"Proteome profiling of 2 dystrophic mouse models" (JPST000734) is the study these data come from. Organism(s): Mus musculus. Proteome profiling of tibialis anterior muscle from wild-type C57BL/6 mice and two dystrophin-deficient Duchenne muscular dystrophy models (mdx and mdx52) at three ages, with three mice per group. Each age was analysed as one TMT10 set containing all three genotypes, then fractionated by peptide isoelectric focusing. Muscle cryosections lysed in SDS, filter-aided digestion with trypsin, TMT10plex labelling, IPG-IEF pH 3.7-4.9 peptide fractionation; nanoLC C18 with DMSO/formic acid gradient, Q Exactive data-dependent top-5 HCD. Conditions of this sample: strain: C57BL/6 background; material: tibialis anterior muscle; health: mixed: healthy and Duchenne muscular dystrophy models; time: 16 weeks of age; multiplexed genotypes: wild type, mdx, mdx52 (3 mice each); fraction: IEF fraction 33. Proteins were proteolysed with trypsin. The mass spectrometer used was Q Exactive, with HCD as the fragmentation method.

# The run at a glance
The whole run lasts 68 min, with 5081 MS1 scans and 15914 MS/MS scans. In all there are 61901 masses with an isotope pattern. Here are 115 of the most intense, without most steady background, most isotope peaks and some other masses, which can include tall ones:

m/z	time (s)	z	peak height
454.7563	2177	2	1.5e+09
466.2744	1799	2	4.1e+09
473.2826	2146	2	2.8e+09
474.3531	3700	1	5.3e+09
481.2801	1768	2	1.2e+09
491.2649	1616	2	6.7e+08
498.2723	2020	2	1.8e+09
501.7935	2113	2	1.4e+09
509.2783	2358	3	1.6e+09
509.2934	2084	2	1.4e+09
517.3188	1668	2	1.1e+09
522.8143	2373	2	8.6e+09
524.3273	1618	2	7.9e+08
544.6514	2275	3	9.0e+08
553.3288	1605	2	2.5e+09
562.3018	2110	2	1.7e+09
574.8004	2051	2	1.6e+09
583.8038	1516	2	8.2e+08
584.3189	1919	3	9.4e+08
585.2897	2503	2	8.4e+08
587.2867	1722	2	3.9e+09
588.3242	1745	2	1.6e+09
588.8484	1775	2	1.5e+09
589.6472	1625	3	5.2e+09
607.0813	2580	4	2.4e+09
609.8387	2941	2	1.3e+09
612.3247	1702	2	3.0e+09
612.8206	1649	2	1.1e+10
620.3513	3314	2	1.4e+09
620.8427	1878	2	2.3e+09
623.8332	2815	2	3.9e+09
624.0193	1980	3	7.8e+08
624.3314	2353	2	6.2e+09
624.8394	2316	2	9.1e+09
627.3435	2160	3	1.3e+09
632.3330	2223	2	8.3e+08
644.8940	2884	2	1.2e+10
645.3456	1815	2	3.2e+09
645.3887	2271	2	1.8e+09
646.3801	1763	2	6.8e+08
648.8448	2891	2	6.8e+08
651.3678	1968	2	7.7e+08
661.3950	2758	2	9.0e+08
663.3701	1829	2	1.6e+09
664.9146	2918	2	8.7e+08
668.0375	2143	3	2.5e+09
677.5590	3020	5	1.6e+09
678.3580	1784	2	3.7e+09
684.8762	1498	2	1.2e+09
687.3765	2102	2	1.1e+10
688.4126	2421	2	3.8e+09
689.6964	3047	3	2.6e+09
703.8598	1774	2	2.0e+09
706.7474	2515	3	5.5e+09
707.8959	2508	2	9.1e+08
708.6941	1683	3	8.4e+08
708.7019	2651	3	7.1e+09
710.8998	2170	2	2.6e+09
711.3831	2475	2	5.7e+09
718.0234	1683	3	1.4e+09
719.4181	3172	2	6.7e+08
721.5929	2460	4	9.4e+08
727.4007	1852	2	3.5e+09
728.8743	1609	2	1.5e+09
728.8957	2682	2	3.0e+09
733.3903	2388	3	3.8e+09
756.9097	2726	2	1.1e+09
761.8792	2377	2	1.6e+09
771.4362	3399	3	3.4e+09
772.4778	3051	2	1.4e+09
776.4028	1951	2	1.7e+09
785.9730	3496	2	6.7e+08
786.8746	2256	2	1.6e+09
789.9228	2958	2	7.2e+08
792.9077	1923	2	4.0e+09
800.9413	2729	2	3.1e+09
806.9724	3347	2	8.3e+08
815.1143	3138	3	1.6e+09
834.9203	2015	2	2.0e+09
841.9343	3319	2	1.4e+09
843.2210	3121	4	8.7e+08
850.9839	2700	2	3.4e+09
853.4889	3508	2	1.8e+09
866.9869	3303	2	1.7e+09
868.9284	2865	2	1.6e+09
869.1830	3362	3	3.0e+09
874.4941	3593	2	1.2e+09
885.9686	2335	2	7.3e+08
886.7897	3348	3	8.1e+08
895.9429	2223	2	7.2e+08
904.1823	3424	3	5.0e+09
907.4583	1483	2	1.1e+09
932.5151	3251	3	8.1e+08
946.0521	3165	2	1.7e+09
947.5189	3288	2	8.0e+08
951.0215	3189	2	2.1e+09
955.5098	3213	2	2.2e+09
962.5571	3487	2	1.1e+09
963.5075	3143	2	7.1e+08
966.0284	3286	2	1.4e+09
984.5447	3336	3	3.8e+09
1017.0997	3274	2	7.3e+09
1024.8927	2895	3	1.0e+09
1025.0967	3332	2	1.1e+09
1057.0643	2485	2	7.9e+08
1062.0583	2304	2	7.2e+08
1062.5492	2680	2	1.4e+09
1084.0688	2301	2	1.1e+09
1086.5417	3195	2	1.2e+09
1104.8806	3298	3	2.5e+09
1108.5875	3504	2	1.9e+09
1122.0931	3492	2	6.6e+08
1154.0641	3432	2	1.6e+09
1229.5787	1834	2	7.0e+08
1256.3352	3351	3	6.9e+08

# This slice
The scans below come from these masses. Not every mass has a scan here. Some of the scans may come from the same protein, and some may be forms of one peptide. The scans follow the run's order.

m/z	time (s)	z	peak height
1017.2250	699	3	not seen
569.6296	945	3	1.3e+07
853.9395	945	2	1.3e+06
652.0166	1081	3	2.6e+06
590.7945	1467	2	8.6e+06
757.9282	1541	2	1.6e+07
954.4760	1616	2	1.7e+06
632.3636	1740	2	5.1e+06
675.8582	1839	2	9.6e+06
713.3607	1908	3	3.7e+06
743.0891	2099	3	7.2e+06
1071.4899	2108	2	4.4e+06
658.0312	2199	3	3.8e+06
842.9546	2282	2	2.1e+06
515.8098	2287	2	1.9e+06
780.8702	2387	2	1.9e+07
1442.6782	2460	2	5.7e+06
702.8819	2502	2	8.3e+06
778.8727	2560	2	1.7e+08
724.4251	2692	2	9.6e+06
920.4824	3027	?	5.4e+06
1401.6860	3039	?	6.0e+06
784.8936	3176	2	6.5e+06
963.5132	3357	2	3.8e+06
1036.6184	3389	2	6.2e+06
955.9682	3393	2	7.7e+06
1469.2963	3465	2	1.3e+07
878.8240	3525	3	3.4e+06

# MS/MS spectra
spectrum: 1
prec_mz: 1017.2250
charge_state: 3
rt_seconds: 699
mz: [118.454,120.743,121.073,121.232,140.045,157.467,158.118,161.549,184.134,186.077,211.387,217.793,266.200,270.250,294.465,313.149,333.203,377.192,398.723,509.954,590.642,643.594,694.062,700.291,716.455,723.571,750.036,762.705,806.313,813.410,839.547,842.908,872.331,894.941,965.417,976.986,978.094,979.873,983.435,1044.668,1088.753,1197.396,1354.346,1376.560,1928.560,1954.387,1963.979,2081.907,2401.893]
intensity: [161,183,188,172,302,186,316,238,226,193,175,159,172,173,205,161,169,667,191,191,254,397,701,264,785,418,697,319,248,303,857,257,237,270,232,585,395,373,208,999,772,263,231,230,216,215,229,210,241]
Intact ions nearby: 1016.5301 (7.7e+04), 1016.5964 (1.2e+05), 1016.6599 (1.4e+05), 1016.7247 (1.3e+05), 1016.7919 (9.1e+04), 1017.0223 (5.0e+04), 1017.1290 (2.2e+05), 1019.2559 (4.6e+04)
Candidate: none found

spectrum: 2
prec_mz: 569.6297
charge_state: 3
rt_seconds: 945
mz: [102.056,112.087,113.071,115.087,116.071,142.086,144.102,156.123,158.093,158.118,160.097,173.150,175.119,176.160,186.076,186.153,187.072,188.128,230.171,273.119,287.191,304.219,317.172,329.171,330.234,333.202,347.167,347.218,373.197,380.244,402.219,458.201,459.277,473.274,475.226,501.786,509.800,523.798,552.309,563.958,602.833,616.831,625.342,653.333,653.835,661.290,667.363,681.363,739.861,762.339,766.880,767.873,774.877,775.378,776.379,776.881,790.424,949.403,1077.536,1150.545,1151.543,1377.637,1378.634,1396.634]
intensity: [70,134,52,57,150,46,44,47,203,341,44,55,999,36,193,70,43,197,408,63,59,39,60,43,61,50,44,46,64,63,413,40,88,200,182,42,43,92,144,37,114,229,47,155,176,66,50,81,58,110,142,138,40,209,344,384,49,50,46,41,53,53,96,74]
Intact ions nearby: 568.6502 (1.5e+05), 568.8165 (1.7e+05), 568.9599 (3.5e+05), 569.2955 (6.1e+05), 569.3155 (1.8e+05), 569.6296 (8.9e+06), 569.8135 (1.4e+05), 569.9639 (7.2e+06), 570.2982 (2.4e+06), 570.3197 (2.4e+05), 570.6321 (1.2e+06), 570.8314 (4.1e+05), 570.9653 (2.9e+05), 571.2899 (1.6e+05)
Candidate: (tmt)-GDK(tmt)GETGEQGDR
ID confidence: secure, 99%
Close rivals: -
Source protein: Collagen alpha-1(I) chain (Col1a1, P11087)
Identified fragments: 175.12 y_1 | 402.22 b_2 | 230.17 tag ion | 616.83 b_8++ | 158.09 y_1-NH3 | 473.27 b_5++ | 475.23 y_4 | 653.84 y_10++ iso1 | 653.33 y_10++ | 552.31 b_7++ | 766.88 b_11++ | 112.09 imm(R-NH3) | 762.34 y_7 | 523.80 b_6++ | 102.06 imm(E) | 661.29 y_6 | 380.24 b_3++ | 273.12 y_2-NH3 | 287.19 b_1 | 347.17 y_3 | 187.07 int GE | 458.20 y_4-NH3 | 563.96 precursor-NH3+++

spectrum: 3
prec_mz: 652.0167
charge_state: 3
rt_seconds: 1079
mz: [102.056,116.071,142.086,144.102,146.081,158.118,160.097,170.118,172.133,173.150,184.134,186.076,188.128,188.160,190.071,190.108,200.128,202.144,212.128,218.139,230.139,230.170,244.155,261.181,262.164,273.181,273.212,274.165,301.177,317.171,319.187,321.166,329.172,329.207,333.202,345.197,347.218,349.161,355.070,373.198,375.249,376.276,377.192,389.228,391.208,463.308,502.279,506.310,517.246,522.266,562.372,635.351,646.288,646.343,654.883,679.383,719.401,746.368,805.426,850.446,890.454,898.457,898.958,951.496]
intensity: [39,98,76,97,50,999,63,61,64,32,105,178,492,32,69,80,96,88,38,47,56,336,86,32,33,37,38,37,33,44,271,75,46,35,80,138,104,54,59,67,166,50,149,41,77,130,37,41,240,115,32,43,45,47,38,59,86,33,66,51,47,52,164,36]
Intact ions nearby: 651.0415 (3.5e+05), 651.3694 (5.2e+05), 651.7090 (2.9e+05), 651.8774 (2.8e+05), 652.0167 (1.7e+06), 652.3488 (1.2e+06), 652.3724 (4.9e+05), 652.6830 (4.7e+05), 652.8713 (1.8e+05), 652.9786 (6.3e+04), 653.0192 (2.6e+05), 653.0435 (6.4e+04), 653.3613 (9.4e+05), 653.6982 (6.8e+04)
Candidate: (tmt)-DGDEK(tmt)TGNSESK(tmt)
ID confidence: secure, 99%
Close rivals: -
Source protein: Microtubule-associated protein 4 (Map4, P27546)
Identified fragments: 230.17 tag ion | 517.25 b_3 | 345.20 b_1 | 463.31 y_2 | 719.40 y_9++ | 805.43 y_11++ | 679.38 y_4 | 850.45 y_6 | 376.28 y_1 | 646.34 precursor-NH3+++ | 646.29 b_4 | 102.06 imm(E) | 654.88 y_8++ | 502.28 b_5++ | 951.50 y_7 | 746.37 b_10++

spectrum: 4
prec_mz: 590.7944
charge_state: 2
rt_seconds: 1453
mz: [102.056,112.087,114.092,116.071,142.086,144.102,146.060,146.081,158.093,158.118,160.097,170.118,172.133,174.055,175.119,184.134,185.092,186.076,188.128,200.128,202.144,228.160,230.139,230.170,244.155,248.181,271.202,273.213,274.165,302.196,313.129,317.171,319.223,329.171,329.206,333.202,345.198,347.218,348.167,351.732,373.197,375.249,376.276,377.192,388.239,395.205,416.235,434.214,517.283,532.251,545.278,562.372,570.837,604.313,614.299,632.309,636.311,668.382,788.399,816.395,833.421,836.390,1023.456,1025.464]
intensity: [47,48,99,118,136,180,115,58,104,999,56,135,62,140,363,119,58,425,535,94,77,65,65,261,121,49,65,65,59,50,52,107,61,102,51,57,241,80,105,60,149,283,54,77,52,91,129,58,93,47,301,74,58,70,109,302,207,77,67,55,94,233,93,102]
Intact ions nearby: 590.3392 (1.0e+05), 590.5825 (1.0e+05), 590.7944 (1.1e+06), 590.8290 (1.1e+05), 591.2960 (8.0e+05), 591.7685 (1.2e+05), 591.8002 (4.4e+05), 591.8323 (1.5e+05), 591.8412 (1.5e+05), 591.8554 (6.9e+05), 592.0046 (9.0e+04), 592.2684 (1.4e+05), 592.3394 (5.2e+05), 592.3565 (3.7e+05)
Candidate: (tmt)-DAESPSW(kyn)R
ID confidence: probable, 90%
Close rivals: -
Source protein: Unconventional myosin-Ic (Myo1c, Q9WTI7)
Identified fragments: 175.12 y_1 | 632.31 b_4 | 545.28 b_3 | 230.17 tag ion | 345.20 b_1 | 836.39 y_7 | 636.31 y_5 | 416.24 b_2 | 614.30 b_4-H2O | 348.17 y_2-NH3 | 158.09 y_1-NH3 | 517.28 a_3 | 604.31 a_4 | 788.40 a_6 | 434.21 y_3-H2O | 816.40 b_6 | 388.24 a_2 | 112.09 imm(R-NH3) | 532.25 y_4-NH3 | 102.06 imm(E)

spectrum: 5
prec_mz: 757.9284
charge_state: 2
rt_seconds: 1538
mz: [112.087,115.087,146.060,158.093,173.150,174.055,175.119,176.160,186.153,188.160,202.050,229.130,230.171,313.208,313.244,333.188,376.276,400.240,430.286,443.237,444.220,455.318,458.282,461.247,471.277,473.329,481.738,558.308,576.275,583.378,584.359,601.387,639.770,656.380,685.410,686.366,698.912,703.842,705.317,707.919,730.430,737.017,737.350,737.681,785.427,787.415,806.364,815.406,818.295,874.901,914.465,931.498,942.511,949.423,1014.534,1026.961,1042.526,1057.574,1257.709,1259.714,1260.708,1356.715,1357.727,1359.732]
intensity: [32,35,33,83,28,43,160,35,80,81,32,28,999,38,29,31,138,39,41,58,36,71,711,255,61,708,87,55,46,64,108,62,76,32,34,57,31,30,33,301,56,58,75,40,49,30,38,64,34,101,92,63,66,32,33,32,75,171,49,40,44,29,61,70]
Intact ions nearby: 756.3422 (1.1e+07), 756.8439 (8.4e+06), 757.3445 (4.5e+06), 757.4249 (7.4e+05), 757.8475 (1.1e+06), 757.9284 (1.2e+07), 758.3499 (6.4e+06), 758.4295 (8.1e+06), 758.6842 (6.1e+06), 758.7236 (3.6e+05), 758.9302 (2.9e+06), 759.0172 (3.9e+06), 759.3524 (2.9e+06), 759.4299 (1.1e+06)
Candidate: (tmt)-K(succ)PTEEQPK(tmt)
ID confidence: probable, 90%
Close rivals: -
Source protein: Triadin (Trdn, E9Q9K5)
Identified fragments: 230.17 tag ion | 458.28 b_1 | 473.33 y_2 | 1057.57 y_7 | 376.28 y_1 | 584.36 y_3-NH3 | 914.47 b_5 | 1042.53 b_6 | 455.32 y_2-H2O | 942.51 y_6-H2O | 583.38 y_3-H2O | 601.39 y_3 | 730.43 y_4 | 785.43 b_4 | 430.29 a_1 | 1014.53 a_6 | 656.38 b_3

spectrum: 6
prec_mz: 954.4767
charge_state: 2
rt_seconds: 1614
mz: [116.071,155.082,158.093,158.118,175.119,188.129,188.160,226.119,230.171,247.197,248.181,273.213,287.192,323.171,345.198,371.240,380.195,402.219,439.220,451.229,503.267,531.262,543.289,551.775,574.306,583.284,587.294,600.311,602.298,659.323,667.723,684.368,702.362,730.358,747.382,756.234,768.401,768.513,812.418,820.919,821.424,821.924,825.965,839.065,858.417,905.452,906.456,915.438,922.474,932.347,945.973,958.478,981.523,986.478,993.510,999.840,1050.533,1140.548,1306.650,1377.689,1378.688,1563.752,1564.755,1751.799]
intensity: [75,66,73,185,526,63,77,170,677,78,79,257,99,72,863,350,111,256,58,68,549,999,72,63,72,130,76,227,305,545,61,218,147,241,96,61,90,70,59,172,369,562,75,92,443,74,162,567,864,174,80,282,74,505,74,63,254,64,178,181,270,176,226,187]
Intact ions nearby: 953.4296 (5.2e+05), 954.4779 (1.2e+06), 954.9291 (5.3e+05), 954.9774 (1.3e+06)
Candidate: (tmt)-DGEAGAQGAPGPAGPAGE(me)R
ID confidence: probable, 85%
Close rivals: -
Source protein: Collagen alpha-1(I) chain (Col1a1, P11087)
Identified fragments: 531.26 b_3 | 922.47 y_10 | 345.20 b_1 | 230.17 tag ion | 915.44 b_8 | 503.27 a_3 | 659.32 b_5 | 175.12 y_1 | 986.48 b_9 | 858.42 b_7 | 602.30 b_4 | 958.48 a_9 | 1378.69 y_16 iso1 | 402.22 b_2 | 1050.53 y_12 | 730.36 b_6 | 600.31 y_6 | 1564.76 y_18 iso1 | 1377.69 y_16 | 1306.65 y_15 | 1563.75 y_18 | 226.12 int GAP | 702.36 a_6 | 583.28 y_6-NH3 | 380.20 int PGPAG | 768.40 y_8 | 905.45 y_10-NH3 | 993.51 y_11 | 158.09 y_1-NH3 | 543.29 y_5 | 574.31 a_4 | 323.17 int APGP | 451.23 int PAGPAG | 155.08 int PG | 1140.55 b_11

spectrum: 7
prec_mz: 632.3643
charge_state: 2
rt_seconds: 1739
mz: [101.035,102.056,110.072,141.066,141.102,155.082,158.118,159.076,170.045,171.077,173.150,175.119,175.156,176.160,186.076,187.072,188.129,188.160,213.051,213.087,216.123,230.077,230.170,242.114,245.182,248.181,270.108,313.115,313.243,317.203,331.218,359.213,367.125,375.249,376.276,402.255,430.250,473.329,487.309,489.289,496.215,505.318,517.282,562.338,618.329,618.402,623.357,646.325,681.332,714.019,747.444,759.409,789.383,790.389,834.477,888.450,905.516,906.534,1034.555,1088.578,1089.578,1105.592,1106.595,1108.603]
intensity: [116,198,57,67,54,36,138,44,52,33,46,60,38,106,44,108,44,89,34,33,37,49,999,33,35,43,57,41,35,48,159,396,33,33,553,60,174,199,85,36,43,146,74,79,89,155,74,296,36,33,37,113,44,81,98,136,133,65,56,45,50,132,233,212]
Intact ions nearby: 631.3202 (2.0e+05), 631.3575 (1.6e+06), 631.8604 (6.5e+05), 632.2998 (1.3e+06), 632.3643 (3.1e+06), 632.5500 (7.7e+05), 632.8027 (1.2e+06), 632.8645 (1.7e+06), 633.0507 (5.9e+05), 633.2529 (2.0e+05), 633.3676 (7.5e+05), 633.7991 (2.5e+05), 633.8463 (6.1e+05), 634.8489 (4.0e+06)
Candidate: (tmt)-EASELEK(tmt)
ID confidence: secure, 99%
Close rivals: -
Source protein: Zinc finger protein 512 (Znf512, Q69Z99)
Identified fragments: 230.17 tag ion | 376.28 y_1 | 359.21 b_1 | 646.33 b_4 | 102.06 imm(E) | 430.25 b_2 | 331.22 a_1 | 618.40 y_3 | 505.32 y_2 | 888.45 b_6 | 905.52 y_6 | 759.41 b_5 | 834.48 y_5 | 618.33 a_4 | 487.31 y_2-H2O | 623.36 precursor-H2O++ | 517.28 b_3 | 402.26 a_2 | 747.44 y_4 | 489.29 a_3

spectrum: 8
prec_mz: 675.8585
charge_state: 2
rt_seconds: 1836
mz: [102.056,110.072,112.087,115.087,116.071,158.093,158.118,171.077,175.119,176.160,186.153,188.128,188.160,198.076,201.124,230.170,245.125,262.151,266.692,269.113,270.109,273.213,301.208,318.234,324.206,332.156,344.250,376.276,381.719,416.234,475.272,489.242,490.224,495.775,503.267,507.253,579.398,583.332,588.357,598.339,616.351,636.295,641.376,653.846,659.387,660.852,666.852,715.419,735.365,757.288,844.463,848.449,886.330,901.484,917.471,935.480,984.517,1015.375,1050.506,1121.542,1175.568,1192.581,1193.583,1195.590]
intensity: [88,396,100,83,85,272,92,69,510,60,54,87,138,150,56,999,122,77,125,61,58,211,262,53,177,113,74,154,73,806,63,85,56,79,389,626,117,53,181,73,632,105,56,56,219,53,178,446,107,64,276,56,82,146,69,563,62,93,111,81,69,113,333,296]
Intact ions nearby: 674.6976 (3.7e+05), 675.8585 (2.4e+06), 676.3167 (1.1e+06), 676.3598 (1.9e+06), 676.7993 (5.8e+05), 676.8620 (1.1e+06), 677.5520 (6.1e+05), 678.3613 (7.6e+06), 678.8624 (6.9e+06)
Candidate: (tmt)-ADSLVEGTSSR
ID confidence: secure, 99%
Close rivals: -
Source protein: Cap-specific mRNA (nucleoside-2'-O-)-methyltransferase 1 (Cmtr1, Q9DBC3)
Identified fragments: 230.17 tag ion | 416.23 b_2 | 616.35 b_4 | 507.25 y_5 | 935.48 y_9 | 175.12 y_1 | 715.42 b_5 | 503.27 b_3 | 844.46 b_6 | 158.09 y_1-NH3 | 301.21 b_1 | 273.21 a_1 | 588.36 a_4 | 666.85 precursor-H2O++ | 901.48 b_7 | 245.13 y_2-NH3 | 332.16 y_3-NH3 | 1050.51 y_10 | 735.37 y_7 | 636.30 y_6 | 112.09 imm(R-NH3) | 102.06 imm(E) | 489.24 y_5-H2O | 262.15 y_2 | 598.34 b_4-H2O | 917.47 y_9-H2O | 475.27 a_3 | 984.52 b_8-H2O | 201.12 int SL | 848.45 y_8 | 490.22 y_5-NH3

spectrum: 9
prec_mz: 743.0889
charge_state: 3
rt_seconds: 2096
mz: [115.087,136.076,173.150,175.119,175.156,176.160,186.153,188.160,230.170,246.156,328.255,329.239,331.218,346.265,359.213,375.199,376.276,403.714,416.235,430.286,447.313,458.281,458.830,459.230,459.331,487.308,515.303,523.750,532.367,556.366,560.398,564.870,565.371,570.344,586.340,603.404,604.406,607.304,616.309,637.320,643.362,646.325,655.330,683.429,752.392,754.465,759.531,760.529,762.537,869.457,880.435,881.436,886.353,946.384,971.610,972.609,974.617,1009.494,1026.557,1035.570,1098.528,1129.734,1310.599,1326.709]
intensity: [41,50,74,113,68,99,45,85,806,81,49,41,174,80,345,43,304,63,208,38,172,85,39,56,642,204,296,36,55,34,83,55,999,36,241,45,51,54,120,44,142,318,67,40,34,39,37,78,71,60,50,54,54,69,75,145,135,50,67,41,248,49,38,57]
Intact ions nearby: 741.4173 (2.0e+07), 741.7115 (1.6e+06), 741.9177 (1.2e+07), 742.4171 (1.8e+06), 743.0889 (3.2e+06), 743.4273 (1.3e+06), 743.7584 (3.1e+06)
Candidate: (tmt)-EGVAGPEGGDPDK(tmt)LAK(tmt)
ID confidence: secure, 99%
Close rivals: -
Source protein: Uncharacterized protein C4orf54 homolog (E0CYV9)
Identified fragments: 565.37 y_6++ | 230.17 tag ion | 459.33 y_4++ | 359.21 b_1 | 376.28 y_1 | 515.30 b_3 | 1098.53 b_10 | 586.34 b_4 | 416.24 b_2 | 487.31 a_3 | 331.22 a_1 | 447.31 y_2 | 643.36 b_5 | 560.40 y_3 | 869.46 b_7 | 1129.73 y_6 | 683.43 int PDK(tmt)L | 754.47 int PDK(tmt)LA | 1310.60 b_12 | 430.29 y_2-NH3 | 570.34 int PDK(tmt) | 556.37 y_6-H2O++

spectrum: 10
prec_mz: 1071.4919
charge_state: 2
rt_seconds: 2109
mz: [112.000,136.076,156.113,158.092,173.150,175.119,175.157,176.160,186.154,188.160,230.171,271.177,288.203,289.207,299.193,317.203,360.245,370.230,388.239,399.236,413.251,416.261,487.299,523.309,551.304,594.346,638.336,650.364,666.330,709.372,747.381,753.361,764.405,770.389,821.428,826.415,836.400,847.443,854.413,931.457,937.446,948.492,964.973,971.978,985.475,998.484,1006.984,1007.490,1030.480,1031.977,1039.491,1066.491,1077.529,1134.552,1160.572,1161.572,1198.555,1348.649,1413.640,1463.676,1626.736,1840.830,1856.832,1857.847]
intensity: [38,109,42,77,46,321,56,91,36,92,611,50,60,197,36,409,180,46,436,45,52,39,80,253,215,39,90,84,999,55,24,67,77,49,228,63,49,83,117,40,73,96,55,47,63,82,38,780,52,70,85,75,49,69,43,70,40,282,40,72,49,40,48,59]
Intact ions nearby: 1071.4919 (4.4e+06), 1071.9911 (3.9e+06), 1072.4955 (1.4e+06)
Candidate: (tmt)-SAYDSTM(ox)ETM(ox)NYAQIR
ID confidence: secure, 99%
Close rivals: -
Source protein: ATP-citrate synthase (Acly, Q91V92)
Identified fragments: 666.33 b_4 | 230.17 tag ion | 388.24 b_2 | 317.20 b_1 | 175.12 y_1 | 523.31 a_3 | 551.30 b_3 | 289.21 a_1 | 360.25 a_2 | 854.41 b_6 | 136.08 imm(Y) | 948.49 y_8-CH4SO | 638.34 a_4 | 1039.49 precursor-CH4SO++ | 650.36 y_5 | 847.44 y_7-CH4SO | 487.30 y_4 | 158.09 y_1-NH3 | 764.41 y_6 | 1066.49 b_8-CH4SO | 937.45 b_7-CH4SO | 753.36 b_5 | 826.42 a_6 | 288.20 y_2 | 271.18 y_2-NH3 | 836.40 b_6-H2O | 1077.53 y_9-CH4SO | 370.23 b_2-H2O | 399.24 y_3-NH3 | 416.26 y_3 | 747.38 y_6-NH3

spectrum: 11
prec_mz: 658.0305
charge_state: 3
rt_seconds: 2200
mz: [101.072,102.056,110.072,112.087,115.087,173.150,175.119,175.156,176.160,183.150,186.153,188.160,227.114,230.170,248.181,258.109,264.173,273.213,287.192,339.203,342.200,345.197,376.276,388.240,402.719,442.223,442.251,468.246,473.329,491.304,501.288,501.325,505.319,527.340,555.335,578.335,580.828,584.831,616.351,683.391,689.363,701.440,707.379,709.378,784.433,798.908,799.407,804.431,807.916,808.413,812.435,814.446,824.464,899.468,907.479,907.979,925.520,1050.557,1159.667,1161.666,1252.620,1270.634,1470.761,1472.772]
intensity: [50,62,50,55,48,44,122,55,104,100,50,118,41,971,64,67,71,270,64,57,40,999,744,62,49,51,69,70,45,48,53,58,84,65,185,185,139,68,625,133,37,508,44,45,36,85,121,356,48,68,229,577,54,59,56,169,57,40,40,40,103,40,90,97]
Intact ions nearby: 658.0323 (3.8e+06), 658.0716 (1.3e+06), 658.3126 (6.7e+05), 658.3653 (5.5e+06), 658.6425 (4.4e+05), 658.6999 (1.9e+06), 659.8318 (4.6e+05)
Candidate: (tmt)-DPIQEISRPESDK(tmt)
ID confidence: secure, 99%
Close rivals: -
Source protein: FHF complex subunit HOOK-interacting protein 1A (Fhip1a, Q505K2)
Identified fragments: 345.20 b_1 | 230.17 tag ion | 376.28 y_1 | 814.45 y_12++ | 804.43 y_5 | 812.44 b_5 | 555.34 b_3 | 578.34 y_3 | 580.83 y_8++ | 683.39 b_4 | 799.41 b_12++ iso1 | 798.91 b_12++ | 468.25 int PIQE | 442.25 b_2 | 584.83 b_8++ | 258.11 int QE | 527.34 a_3 | 102.06 imm(E) | 339.20 int PIQ | 925.52 b_6 | 112.09 imm(R-NH3) | 101.07 imm(Q) | 402.72 y_5++ | 491.30 y_2 | 709.38 y_10++ | 707.38 y_4 | 689.36 y_4-H2O

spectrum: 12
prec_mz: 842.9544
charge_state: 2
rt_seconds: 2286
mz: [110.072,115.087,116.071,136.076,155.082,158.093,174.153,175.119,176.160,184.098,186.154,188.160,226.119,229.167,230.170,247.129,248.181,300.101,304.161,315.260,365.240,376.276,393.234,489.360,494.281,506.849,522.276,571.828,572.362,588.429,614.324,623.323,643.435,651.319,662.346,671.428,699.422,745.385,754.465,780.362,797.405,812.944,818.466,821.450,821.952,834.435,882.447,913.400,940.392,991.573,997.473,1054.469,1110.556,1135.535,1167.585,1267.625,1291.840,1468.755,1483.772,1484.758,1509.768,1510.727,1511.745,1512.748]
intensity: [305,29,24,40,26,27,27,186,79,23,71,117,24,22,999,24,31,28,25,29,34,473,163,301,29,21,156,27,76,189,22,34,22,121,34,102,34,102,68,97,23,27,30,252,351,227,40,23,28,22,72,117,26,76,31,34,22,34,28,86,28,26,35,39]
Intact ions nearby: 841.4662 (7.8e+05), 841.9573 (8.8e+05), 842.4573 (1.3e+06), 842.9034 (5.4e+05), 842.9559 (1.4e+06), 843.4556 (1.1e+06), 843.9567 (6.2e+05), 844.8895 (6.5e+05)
Candidate: (tmt)-YEEEC(cam)RVLK(tmt) picked at isotope +1
ID confidence: probable, 90%
Close rivals: -
Source protein: Nexilin (Nexn, Q7TPW1)
Identified fragments: 230.17 tag ion | 376.28 y_1 | 489.36 y_2 | 588.43 y_3 | 393.23 b_1 | 522.28 b_2 | 651.32 b_3 | 780.36 b_4 | 136.08 imm(Y) | 623.32 a_3 | 365.24 a_1 | 494.28 a_2 | 940.39 b_5

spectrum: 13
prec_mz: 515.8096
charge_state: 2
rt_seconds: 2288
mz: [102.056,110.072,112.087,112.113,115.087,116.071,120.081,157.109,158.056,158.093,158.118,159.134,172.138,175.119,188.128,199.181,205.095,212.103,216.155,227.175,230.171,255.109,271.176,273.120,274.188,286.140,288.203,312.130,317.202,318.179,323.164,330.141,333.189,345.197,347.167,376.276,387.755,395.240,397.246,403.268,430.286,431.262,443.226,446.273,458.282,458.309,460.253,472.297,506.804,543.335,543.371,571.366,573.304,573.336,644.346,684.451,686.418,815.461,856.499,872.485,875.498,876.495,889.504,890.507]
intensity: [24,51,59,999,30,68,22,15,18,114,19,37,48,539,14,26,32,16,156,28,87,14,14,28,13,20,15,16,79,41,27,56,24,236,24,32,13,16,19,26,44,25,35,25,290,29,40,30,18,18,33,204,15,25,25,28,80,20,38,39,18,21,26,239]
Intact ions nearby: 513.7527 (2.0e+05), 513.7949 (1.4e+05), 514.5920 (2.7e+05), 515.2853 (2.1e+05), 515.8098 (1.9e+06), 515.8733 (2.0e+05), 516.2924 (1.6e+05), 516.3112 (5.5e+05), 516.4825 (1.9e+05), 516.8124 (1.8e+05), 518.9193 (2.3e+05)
Candidate: (tmt)-DILLGDR
ID confidence: probable, 95%
Close rivals: -
Source protein: Pejvakin (Pjvk, Q0ZLH2)
Identified fragments: 175.12 y_1 | 458.28 b_2 | 345.20 b_1 | 571.37 b_3 | 158.09 y_1-NH3 | 230.17 tag ion | 686.42 y_6 | 317.20 a_1 | 112.09 imm(R-NH3) | 330.14 y_3-NH3 | 430.29 a_2 | 460.25 y_4 | 856.50 b_6 | 443.23 y_4-NH3 | 543.37 a_3 | 227.18 int IL | 684.45 b_4 | 273.12 y_2-NH3 | 199.18 int IL-CO | 573.34 y_5 | 347.17 y_3 | 286.14 int LGD | 506.80 precursor-H2O++ | 157.11 y_1-H2O

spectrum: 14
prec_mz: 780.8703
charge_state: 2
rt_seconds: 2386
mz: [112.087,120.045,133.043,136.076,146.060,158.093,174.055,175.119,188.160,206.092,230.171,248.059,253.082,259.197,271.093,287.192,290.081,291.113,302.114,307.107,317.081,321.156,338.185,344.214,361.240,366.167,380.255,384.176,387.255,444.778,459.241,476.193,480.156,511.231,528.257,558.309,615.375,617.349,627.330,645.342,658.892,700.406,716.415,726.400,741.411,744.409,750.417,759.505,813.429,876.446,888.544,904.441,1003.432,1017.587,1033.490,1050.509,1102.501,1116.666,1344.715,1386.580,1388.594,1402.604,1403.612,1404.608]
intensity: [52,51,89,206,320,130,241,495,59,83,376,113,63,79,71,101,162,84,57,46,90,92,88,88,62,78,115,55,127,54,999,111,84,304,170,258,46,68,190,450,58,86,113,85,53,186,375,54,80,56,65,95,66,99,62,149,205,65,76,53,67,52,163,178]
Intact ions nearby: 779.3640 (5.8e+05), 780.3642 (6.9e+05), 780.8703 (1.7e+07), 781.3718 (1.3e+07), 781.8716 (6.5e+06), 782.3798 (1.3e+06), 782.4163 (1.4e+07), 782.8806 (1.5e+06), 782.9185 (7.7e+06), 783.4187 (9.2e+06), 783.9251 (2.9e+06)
Candidate: (tmt)-GGDVSVC(cam)EW(kyn)YR
ID confidence: probable, 90%
Close rivals: -
Source protein: Cytochrome c oxidase subunit 6B1 (Cox6b1, P56391)
Identified fragments: 459.24 b_3 | 175.12 y_1 | 645.34 b_5 | 230.17 tag ion | 511.23 y_3-NH3 | 558.31 b_4 | 136.08 imm(Y) | 1102.50 y_8 | 627.33 b_5-H2O | 744.41 b_6 | 528.26 y_3 | 290.08 int C(cam)E | 158.09 y_1-NH3 | 716.42 a_6 | 287.19 b_1 | 904.44 b_7 | 321.16 y_2-NH3 | 133.04 imm(C(cam)) | 344.21 b_2 | 338.19 y_2 | 726.40 b_6-H2O | 480.16 int C(cam)EW(kyn) | 259.20 a_1 | 617.35 a_5 | 1003.43 y_7 | 1033.49 b_8 | 876.45 a_7 | 112.09 imm(R-NH3)

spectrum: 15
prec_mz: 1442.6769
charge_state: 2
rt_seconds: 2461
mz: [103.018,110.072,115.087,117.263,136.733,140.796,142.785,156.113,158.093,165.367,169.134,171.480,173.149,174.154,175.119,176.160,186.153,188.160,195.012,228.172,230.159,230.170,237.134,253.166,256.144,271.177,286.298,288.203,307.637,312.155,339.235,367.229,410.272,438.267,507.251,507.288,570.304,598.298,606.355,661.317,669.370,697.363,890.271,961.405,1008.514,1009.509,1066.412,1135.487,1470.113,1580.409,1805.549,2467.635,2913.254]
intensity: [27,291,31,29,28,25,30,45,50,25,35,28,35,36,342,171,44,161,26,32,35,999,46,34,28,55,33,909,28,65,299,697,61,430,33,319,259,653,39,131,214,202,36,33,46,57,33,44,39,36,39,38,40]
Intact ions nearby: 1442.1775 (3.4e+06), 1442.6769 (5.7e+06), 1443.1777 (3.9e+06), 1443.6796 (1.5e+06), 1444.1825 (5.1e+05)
Candidate: (tmt)-HAC(cam)VPVDFEEVHVSSNADEEDIR picked at isotope +1
ID confidence: probable, 90%
Close rivals: -
Source protein: Isocitrate dehydrogenase [NAD] subunit gamma 1, mitochondrial (Idh3g, P70404)
Identified fragments: 230.17 tag ion | 288.20 y_2 | 367.23 b_1 | 598.30 b_3 | 438.27 b_2 | 175.12 y_1 | 339.24 a_1 | 110.07 imm(H) | 570.30 a_3 | 669.37 a_4 | 697.36 b_4 | 661.32 y_5 | 312.16 int PVD | 410.27 a_2 | 1009.51 b_7 iso1 | 271.18 y_2-NH3 | 158.09 y_1-NH3 | 1008.51 b_7 | 237.13 int VH | 1135.49 y_10

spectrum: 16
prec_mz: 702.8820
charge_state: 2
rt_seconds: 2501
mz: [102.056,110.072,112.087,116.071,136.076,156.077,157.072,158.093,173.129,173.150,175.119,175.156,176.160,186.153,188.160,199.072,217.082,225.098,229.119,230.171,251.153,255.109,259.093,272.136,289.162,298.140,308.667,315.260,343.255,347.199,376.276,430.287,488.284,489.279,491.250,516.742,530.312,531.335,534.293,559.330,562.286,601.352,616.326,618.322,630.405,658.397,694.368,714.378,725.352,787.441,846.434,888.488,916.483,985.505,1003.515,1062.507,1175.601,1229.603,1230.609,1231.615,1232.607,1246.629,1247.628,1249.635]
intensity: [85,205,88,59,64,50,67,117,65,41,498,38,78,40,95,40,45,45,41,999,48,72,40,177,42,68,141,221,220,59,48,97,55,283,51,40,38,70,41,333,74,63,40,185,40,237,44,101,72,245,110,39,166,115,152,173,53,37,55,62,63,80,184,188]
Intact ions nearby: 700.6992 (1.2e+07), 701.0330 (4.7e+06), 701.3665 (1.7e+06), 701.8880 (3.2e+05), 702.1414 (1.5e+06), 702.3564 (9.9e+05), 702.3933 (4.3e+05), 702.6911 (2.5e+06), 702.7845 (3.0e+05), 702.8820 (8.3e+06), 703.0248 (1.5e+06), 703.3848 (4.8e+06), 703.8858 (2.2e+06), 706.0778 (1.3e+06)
Candidate: (tmt)-LSEVEESINR
ID confidence: secure, 99%
Close rivals: -
Source protein: COMM domain-containing protein 1 (Commd1, Q8K4M5)
Identified fragments: 230.17 tag ion | 175.12 y_1 | 559.33 b_3 | 489.28 y_4 | 787.44 b_5 | 658.40 b_4 | 315.26 a_1 | 343.26 b_1 | 618.32 y_5 | 272.14 y_2-NH3 | 1062.51 y_9 | 916.48 b_6 | 1003.52 b_7 | 158.09 y_1-NH3 | 985.51 b_7-H2O | 846.43 y_7 | 430.29 b_2 | 112.09 imm(R-NH3) | 102.06 imm(E) | 531.34 a_3 | 217.08 int SE | 694.37 precursor-NH3++ | 289.16 y_2 | 229.12 int EV | 259.09 int EE | 199.07 int SE-H2O | 630.41 a_4 | 888.49 a_6

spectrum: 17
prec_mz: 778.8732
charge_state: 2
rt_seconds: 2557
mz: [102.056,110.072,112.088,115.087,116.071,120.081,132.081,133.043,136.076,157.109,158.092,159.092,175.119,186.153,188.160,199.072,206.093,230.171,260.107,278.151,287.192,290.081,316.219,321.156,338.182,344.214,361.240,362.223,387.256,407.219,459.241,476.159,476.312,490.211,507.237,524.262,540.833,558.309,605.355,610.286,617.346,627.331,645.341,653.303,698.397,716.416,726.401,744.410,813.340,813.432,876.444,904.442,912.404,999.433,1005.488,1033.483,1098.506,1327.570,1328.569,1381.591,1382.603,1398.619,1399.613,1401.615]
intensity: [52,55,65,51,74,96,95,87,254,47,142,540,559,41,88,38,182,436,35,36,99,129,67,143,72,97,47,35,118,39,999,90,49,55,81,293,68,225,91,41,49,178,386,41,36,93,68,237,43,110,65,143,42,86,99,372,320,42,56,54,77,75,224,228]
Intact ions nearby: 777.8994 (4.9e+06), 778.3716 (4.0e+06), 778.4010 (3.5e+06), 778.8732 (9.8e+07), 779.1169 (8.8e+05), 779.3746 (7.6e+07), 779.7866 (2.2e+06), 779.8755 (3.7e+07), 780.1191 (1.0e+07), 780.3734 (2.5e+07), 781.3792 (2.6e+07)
Against scan 14, this peptide measures about 3.99 Da lighter. Shared peaks include scan 14's b_3, b_4, b_5, b_6, b_7, b_8, y_1 and y_2. Shifted by that mass: that scan's y_3 to 524.26, y_7 to 999.43, y_8 to 1098.51.
Candidate: (tmt)-GGDVSVC(cam)EWYR
ID confidence: secure, 99%
Close rivals: -
Source protein: Cytochrome c oxidase subunit 6B1 (Cox6b1, P56391)
Identified fragments: 459.24 b_3 | 175.12 y_1 | 159.09 imm(W) | 230.17 tag ion | 645.34 b_5 | 1033.48 b_8 | 1098.51 y_8 | 524.26 y_3 | 136.08 imm(Y) | 744.41 b_6 | 558.31 b_4 | 627.33 b_5-H2O | 321.16 y_2-NH3 | 904.44 b_7 | 158.09 y_1-NH3 | 290.08 int C(cam)E | 1005.49 a_8 | 287.19 b_1 | 344.21 b_2 | 716.42 a_6 | 476.16 int C(cam)EW | 133.04 imm(C(cam)) | 999.43 y_7 | 507.24 y_3-NH3 | 338.18 y_2 | 726.40 b_6-H2O | 316.22 a_2 | 876.44 a_7 | 112.09 imm(R-NH3) | 102.06 imm(E) | 617.35 a_5 | 157.11 y_1-H2O | 813.34 y_5 | 912.40 y_6 | 653.30 y_4 | 260.11 int VC(cam)

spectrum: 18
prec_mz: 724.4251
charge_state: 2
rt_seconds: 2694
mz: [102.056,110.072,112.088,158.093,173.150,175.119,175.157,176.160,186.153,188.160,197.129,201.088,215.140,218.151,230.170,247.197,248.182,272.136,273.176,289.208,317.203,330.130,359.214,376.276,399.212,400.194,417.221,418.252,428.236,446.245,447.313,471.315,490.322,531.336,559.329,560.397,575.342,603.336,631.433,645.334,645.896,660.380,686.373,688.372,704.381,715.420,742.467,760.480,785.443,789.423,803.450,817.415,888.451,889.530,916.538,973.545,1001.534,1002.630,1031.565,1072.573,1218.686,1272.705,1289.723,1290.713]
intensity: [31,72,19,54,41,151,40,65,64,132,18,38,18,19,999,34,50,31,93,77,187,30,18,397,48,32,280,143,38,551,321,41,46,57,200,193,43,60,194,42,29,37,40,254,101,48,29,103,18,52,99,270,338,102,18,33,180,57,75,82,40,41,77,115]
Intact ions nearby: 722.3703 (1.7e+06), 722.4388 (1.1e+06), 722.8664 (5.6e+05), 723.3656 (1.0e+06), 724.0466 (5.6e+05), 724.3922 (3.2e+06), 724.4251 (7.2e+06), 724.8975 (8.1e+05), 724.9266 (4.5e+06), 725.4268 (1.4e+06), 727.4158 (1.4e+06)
Candidate: (tmt)-SEIEEALAK(tmt)
ID confidence: secure, 99%
Close rivals: -
Source protein: Microtubule-associated protein 4 (Map4, P27546)
Identified fragments: 230.17 tag ion | 446.25 b_2 | 376.28 y_1 | 888.45 b_6 | 447.31 y_2 | 817.42 b_5 | 688.37 b_4 | 559.33 b_3 | 631.43 y_4 | 560.40 y_3 | 317.20 b_1 | 1001.53 b_7 | 418.25 a_2 | 760.48 y_5 | 1072.57 b_8 | 289.21 a_1 | 531.34 a_3 | 789.42 a_5 | 715.42 precursor-H2O++ | 428.24 b_2-H2O | 201.09 int EA | 660.38 a_4 | 973.55 a_7 | 102.06 imm(E) | 330.13 int EEA | 742.47 y_5-H2O

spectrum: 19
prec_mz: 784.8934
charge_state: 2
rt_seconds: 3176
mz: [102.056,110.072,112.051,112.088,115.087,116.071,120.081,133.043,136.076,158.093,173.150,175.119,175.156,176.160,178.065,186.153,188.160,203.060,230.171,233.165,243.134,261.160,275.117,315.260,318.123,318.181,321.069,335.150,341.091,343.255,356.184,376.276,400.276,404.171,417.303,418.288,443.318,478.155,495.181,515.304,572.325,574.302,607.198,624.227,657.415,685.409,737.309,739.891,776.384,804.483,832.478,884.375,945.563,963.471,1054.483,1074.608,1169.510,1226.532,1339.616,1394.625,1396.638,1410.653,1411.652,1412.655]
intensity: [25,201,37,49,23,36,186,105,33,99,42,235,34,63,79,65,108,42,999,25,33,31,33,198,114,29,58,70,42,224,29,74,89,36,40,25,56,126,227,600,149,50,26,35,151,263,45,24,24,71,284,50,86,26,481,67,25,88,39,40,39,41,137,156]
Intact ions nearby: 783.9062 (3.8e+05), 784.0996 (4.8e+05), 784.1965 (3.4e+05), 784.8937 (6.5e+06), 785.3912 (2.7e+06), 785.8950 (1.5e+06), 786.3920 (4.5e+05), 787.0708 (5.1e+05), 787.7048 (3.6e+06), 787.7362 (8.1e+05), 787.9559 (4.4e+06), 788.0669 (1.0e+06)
Candidate: (tmt)-LGDGLFLQ(deam)C(cam)C(cam)R
ID confidence: secure, 99%
Close rivals: -
Source protein: Isocitrate dehydrogenase [NAD] subunit gamma 1, mitochondrial (Idh3g, P70404)
Identified fragments: 230.17 tag ion | 515.30 b_3 | 1054.48 y_8 | 832.48 b_6 | 685.41 b_5 | 175.12 y_1 | 495.18 y_3 | 343.26 b_1 | 315.26 a_1 | 120.08 imm(F) | 657.42 a_5 | 572.33 b_4 | 478.16 y_3-NH3 | 318.12 y_2-NH3 | 133.04 imm(C(cam)) | 158.09 y_1-NH3 | 400.28 b_2 | 1226.53 y_10 | 945.56 b_7 | 804.48 a_6 | 335.15 y_2 | 1074.61 b_8 | 321.07 int C(cam)C(cam) | 884.38 y_6 | 112.09 imm(R-NH3) | 737.31 y_5 | 624.23 y_4 | 243.13 int LQ(deam) | 261.16 int LF | 318.18 int GLF | 607.20 y_4-NH3 | 233.17 int LF-CO | 1169.51 y_9 | 776.38 precursor-NH3++

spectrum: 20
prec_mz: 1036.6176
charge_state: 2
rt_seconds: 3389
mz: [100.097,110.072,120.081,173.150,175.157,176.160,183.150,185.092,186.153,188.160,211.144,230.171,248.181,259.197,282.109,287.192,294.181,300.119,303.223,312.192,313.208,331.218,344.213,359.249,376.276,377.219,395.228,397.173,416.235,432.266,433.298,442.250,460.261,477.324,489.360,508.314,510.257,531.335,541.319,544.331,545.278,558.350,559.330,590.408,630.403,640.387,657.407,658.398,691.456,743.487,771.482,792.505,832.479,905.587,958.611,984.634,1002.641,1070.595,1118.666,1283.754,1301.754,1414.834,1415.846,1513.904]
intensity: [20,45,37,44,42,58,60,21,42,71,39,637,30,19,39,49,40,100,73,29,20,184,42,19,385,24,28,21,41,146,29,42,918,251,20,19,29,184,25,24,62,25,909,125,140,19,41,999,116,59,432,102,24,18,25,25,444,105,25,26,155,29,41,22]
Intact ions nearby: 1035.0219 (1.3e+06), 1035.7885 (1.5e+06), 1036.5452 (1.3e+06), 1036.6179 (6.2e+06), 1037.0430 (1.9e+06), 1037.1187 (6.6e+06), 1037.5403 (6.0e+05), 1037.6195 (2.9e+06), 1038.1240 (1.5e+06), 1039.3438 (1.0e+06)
Candidate: (tmt)-TEVVLPSDPITTLTK(tmt)
ID confidence: secure, 99%
Close rivals: -
Source protein: Microtubule-associated protein 4 (Map4, P27546)
Identified fragments: 658.40 b_4 | 460.26 b_2 | 559.33 b_3 | 230.17 tag ion | 1002.64 y_7 | 771.48 b_5 | 376.28 y_1 | 477.32 y_2 | 531.34 a_3 | 331.22 b_1 | 1301.75 y_10 | 432.27 a_2 | 630.40 a_4 | 590.41 y_3 | 691.46 y_4 | 1070.60 b_8 | 792.51 y_5 | 300.12 int PSD | 303.22 a_1 | 183.15 int LP-CO | 743.49 a_5 | 442.25 b_2-H2O | 1415.85 y_11 iso1 | 294.18 int PIT-H2O | 211.14 int LP | 282.11 int PSD-H2O | 1414.83 y_11 | 510.26 int PSDPI | 312.19 int PIT | 1283.75 y_10-H2O | 984.63 y_7-H2O | 541.32 b_3-H2O | 1513.90 y_12 | 185.09 int PS | 397.17 int PSDP | 359.25 y_1-NH3 | 640.39 b_4-H2O | 905.59 y_6

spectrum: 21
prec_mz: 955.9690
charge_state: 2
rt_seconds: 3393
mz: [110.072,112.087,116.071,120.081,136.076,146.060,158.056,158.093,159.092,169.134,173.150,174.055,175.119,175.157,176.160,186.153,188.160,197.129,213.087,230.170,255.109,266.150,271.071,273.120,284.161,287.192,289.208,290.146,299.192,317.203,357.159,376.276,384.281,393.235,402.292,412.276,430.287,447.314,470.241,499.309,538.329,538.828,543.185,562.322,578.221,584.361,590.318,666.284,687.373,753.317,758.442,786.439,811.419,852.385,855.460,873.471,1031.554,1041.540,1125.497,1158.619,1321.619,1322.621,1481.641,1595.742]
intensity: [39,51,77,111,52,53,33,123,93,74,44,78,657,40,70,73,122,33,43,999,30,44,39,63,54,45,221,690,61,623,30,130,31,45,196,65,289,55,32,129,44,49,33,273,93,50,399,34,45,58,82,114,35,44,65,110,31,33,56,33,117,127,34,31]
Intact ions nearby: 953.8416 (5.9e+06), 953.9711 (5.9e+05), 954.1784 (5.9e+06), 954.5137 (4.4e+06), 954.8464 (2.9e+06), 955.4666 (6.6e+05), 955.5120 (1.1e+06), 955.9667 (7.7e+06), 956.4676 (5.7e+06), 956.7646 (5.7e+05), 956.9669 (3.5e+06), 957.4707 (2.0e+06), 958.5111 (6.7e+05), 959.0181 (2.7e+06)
Candidate: (tmt)-SLC(cam)PVSWVSAW(kyn)DDR
ID confidence: probable, 90%
Close rivals: -
Source protein: Cytochrome c oxidase subunit 6B1 (Cox6b1, P56391)
Identified fragments: 230.17 tag ion | 290.15 y_2 | 175.12 y_1 | 317.20 b_1 | 590.32 b_3 | 430.29 b_2 | 562.32 a_3 | 289.21 a_1 | 402.29 a_2 | 1322.62 y_11 iso1 | 158.09 y_1-NH3 | 1321.62 y_11 | 786.44 b_5 | 873.47 b_6 | 578.22 y_4-NH3 | 159.09 imm(W) | 758.44 a_5 | 169.13 int PV-CO | 855.46 b_6-H2O | 412.28 b_2-H2O | 273.12 y_2-NH3 | 753.32 y_6 | 1125.50 y_9 | 284.16 int PVS | 112.09 imm(R-NH3) | 687.37 b_4 | 852.39 y_7 | 266.15 int PVS-H2O | 666.28 y_5 | 1481.64 y_12 | 1158.62 b_8 | 197.13 int PV | 1041.54 b_7-H2O | 470.24 int LC(cam)PV | 357.16 int C(cam)PV

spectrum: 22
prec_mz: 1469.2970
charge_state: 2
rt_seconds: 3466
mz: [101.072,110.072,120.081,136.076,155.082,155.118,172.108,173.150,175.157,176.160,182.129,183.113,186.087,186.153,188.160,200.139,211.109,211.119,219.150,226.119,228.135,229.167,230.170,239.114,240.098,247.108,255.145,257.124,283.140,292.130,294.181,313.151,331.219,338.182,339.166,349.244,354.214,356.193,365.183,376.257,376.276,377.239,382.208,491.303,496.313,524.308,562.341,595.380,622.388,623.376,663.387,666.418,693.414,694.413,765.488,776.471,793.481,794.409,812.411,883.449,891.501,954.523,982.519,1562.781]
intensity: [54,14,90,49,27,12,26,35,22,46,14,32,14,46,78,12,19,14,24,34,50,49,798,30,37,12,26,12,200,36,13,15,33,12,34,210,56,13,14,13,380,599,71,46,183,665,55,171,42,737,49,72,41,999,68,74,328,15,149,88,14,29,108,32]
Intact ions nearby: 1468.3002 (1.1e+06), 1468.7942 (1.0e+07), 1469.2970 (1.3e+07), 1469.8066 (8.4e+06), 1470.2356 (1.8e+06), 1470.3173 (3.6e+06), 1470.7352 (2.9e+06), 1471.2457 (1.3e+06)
Candidate: (tmt)-FFVAVPGQVISPQSSSGGADLTADK(tmt) picked at isotope +1
ID confidence: secure, 99%
Close rivals: -
Source protein: C-Jun-amino-terminal kinase-interacting protein 4 (Spag9, Q58A65)
Identified fragments: 694.41 b_4 | 230.17 tag ion | 623.38 b_3 | 524.31 b_2 | 377.24 b_1 | 376.28 y_1 | 793.48 b_5 | 349.24 a_1 | 283.14 int PGQ | 496.31 a_2 | 595.38 a_3 | 120.08 imm(F) | 776.47 y_5 | 666.42 a_4 | 382.21 int VPGQ | 765.49 a_5 | 562.34 y_3 | 101.07 imm(Q) | 228.14 int QV | 663.39 y_4 | 491.30 y_2 | 226.12 int PQ | 1562.78 y_14 | 155.08 int PG | 313.15 int SPQ | 186.09 int GQ | 891.50 y_6 | 200.14 int QV-CO

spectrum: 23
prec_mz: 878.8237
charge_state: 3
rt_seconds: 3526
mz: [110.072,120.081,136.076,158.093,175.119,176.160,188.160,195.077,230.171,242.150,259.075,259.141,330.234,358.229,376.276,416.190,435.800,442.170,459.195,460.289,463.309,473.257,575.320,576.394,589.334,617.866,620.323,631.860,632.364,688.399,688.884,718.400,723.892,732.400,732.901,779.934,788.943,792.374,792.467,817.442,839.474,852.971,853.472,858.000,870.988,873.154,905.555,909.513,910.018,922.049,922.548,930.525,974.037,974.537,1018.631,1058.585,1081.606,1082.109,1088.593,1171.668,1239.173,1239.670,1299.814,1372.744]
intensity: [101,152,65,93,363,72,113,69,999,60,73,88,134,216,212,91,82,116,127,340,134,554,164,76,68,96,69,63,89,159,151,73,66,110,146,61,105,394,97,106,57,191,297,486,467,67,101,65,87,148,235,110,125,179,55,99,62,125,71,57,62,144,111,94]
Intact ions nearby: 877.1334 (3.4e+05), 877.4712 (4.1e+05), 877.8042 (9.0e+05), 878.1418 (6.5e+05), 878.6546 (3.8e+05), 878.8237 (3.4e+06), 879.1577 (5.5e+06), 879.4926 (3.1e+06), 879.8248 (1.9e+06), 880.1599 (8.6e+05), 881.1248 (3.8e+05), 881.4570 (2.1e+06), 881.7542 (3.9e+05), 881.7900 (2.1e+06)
Candidate: (tmt)-QDFGDK(tmt)INSLQLEVEALTR
ID confidence: secure, 99%
Close rivals: -
Source protein: Isoform 2 of Protein RUFY3 (Rufy3, Q9D394-2) (or a close relative)
Identified fragments: 230.17 tag ion | 473.26 b_2 | 792.37 b_5 | 175.12 y_1 | 460.29 y_4 | 853.47 b_11++ iso1 | 922.55 y_14++ iso1 | 358.23 b_1 | 852.97 b_11++ | 974.54 b_13++ iso1 | 575.32 b_6++ | 688.40 y_6 | 120.08 imm(F) | 688.88 b_8++ | 922.05 y_14++ | 732.90 b_9++ iso1 | 330.23 a_1 | 1082.11 y_17++ iso1 | 974.04 b_13++ | 732.40 b_9++ | 930.53 y_8 | 817.44 y_7 | 788.94 b_10++ | 1058.59 y_9 | 1372.74 y_12 | 158.09 y_1-NH3 | 632.36 b_7++ iso1 | 259.14 y_2-NH3 | 910.02 b_12++ iso1 | 620.32 b_3 | 589.33 y_5 | 873.15 precursor-NH3+++ | 723.89 b_9-NH3++ | 909.51 b_12++ | 631.86 b_7++ | 1081.61 y_17++ | 779.93 b_10-H2O++ | 242.15 int LQ | 1171.67 y_10

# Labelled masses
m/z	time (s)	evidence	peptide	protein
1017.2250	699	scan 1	unassigned	-
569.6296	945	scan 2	(tmt)-GDK(tmt)GETGEQGDR	Col1a1
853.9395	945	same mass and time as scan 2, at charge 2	(tmt)-GDK(tmt)GETGEQGDR	Col1a1
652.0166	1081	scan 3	(tmt)-DGDEK(tmt)TGNSESK(tmt)	Map4
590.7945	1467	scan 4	(tmt)-DAESPSW(kyn)R	Myo1c
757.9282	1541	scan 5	(tmt)-K(succ)PTEEQPK(tmt)	Trdn
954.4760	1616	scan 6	(tmt)-DGEAGAQGAPGPAGPAGE(me)R	Col1a1
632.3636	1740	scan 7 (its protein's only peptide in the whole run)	(tmt)-EASELEK(tmt)	Znf512 (rests on one peptide)
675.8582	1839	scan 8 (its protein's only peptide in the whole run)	(tmt)-ADSLVEGTSSR	Cmtr1 (rests on one peptide)
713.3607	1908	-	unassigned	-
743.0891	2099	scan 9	(tmt)-EGVAGPEGGDPDK(tmt)LAK(tmt)	Uncharacterized protein C4orf54 homolog (E0CYV9)
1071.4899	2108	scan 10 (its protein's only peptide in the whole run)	(tmt)-SAYDSTM(ox)ETM(ox)NYAQIR	Acly (rests on one peptide)
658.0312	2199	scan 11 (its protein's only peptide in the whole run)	(tmt)-DPIQEISRPESDK(tmt)	Fhip1a (rests on one peptide)
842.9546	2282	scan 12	(tmt)-YEEEC(cam)RVLK(tmt) picked at isotope +1	Nexn
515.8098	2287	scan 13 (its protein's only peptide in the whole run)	(tmt)-DILLGDR	Pjvk (rests on one peptide)
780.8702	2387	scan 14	(tmt)-GGDVSVC(cam)EW(kyn)YR	Cox6b1
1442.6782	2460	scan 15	(tmt)-HAC(cam)VPVDFEEVHVSSNADEEDIR picked at isotope +1	Idh3g
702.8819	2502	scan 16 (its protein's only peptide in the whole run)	(tmt)-LSEVEESINR	Commd1 (rests on one peptide)
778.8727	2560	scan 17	(tmt)-GGDVSVC(cam)EWYR	Cox6b1
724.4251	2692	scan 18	(tmt)-SEIEEALAK(tmt)	Map4
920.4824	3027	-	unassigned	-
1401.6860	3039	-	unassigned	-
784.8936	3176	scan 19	(tmt)-LGDGLFLQ(deam)C(cam)C(cam)R	Idh3g
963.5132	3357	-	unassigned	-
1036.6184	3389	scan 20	(tmt)-TEVVLPSDPITTLTK(tmt)	Map4
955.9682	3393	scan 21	(tmt)-SLC(cam)PVSWVSAW(kyn)DDR	Cox6b1
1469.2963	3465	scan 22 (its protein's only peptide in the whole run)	(tmt)-FFVAVPGQVISPQSSSGGADLTADK(tmt) picked at isotope +1	Spag9 (rests on one peptide)
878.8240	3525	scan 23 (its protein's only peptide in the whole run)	(tmt)-QDFGDK(tmt)INSLQLEVEALTR	Rufy3 (or a close relative) (rests on one peptide)

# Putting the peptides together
- Scans 2 and 6: 2 peptides of Collagen alpha-1(I) chain (Col1a1, P11087). These scans cover residues 602-620 and 1083-1094 of its 1453 residues.
- Scans 3, 18 and 20: 3 peptides of Microtubule-associated protein 4 (Map4, P27546). These scans cover residues 52-63, 383-391 and 416-430 of its 1125 residues.
- Scans 14, 17 and 21: 2 peptides of Cytochrome c oxidase subunit 6B1 (Cox6b1, P56391). These scans cover residues 48-58 and 63-76 of its 86 residues.
- Scans 15 and 19: 2 peptides of Isocitrate dehydrogenase [NAD] subunit gamma 1, mitochondrial (Idh3g, P70404). These scans cover residues 79-101 and 227-237 of its 393 residues.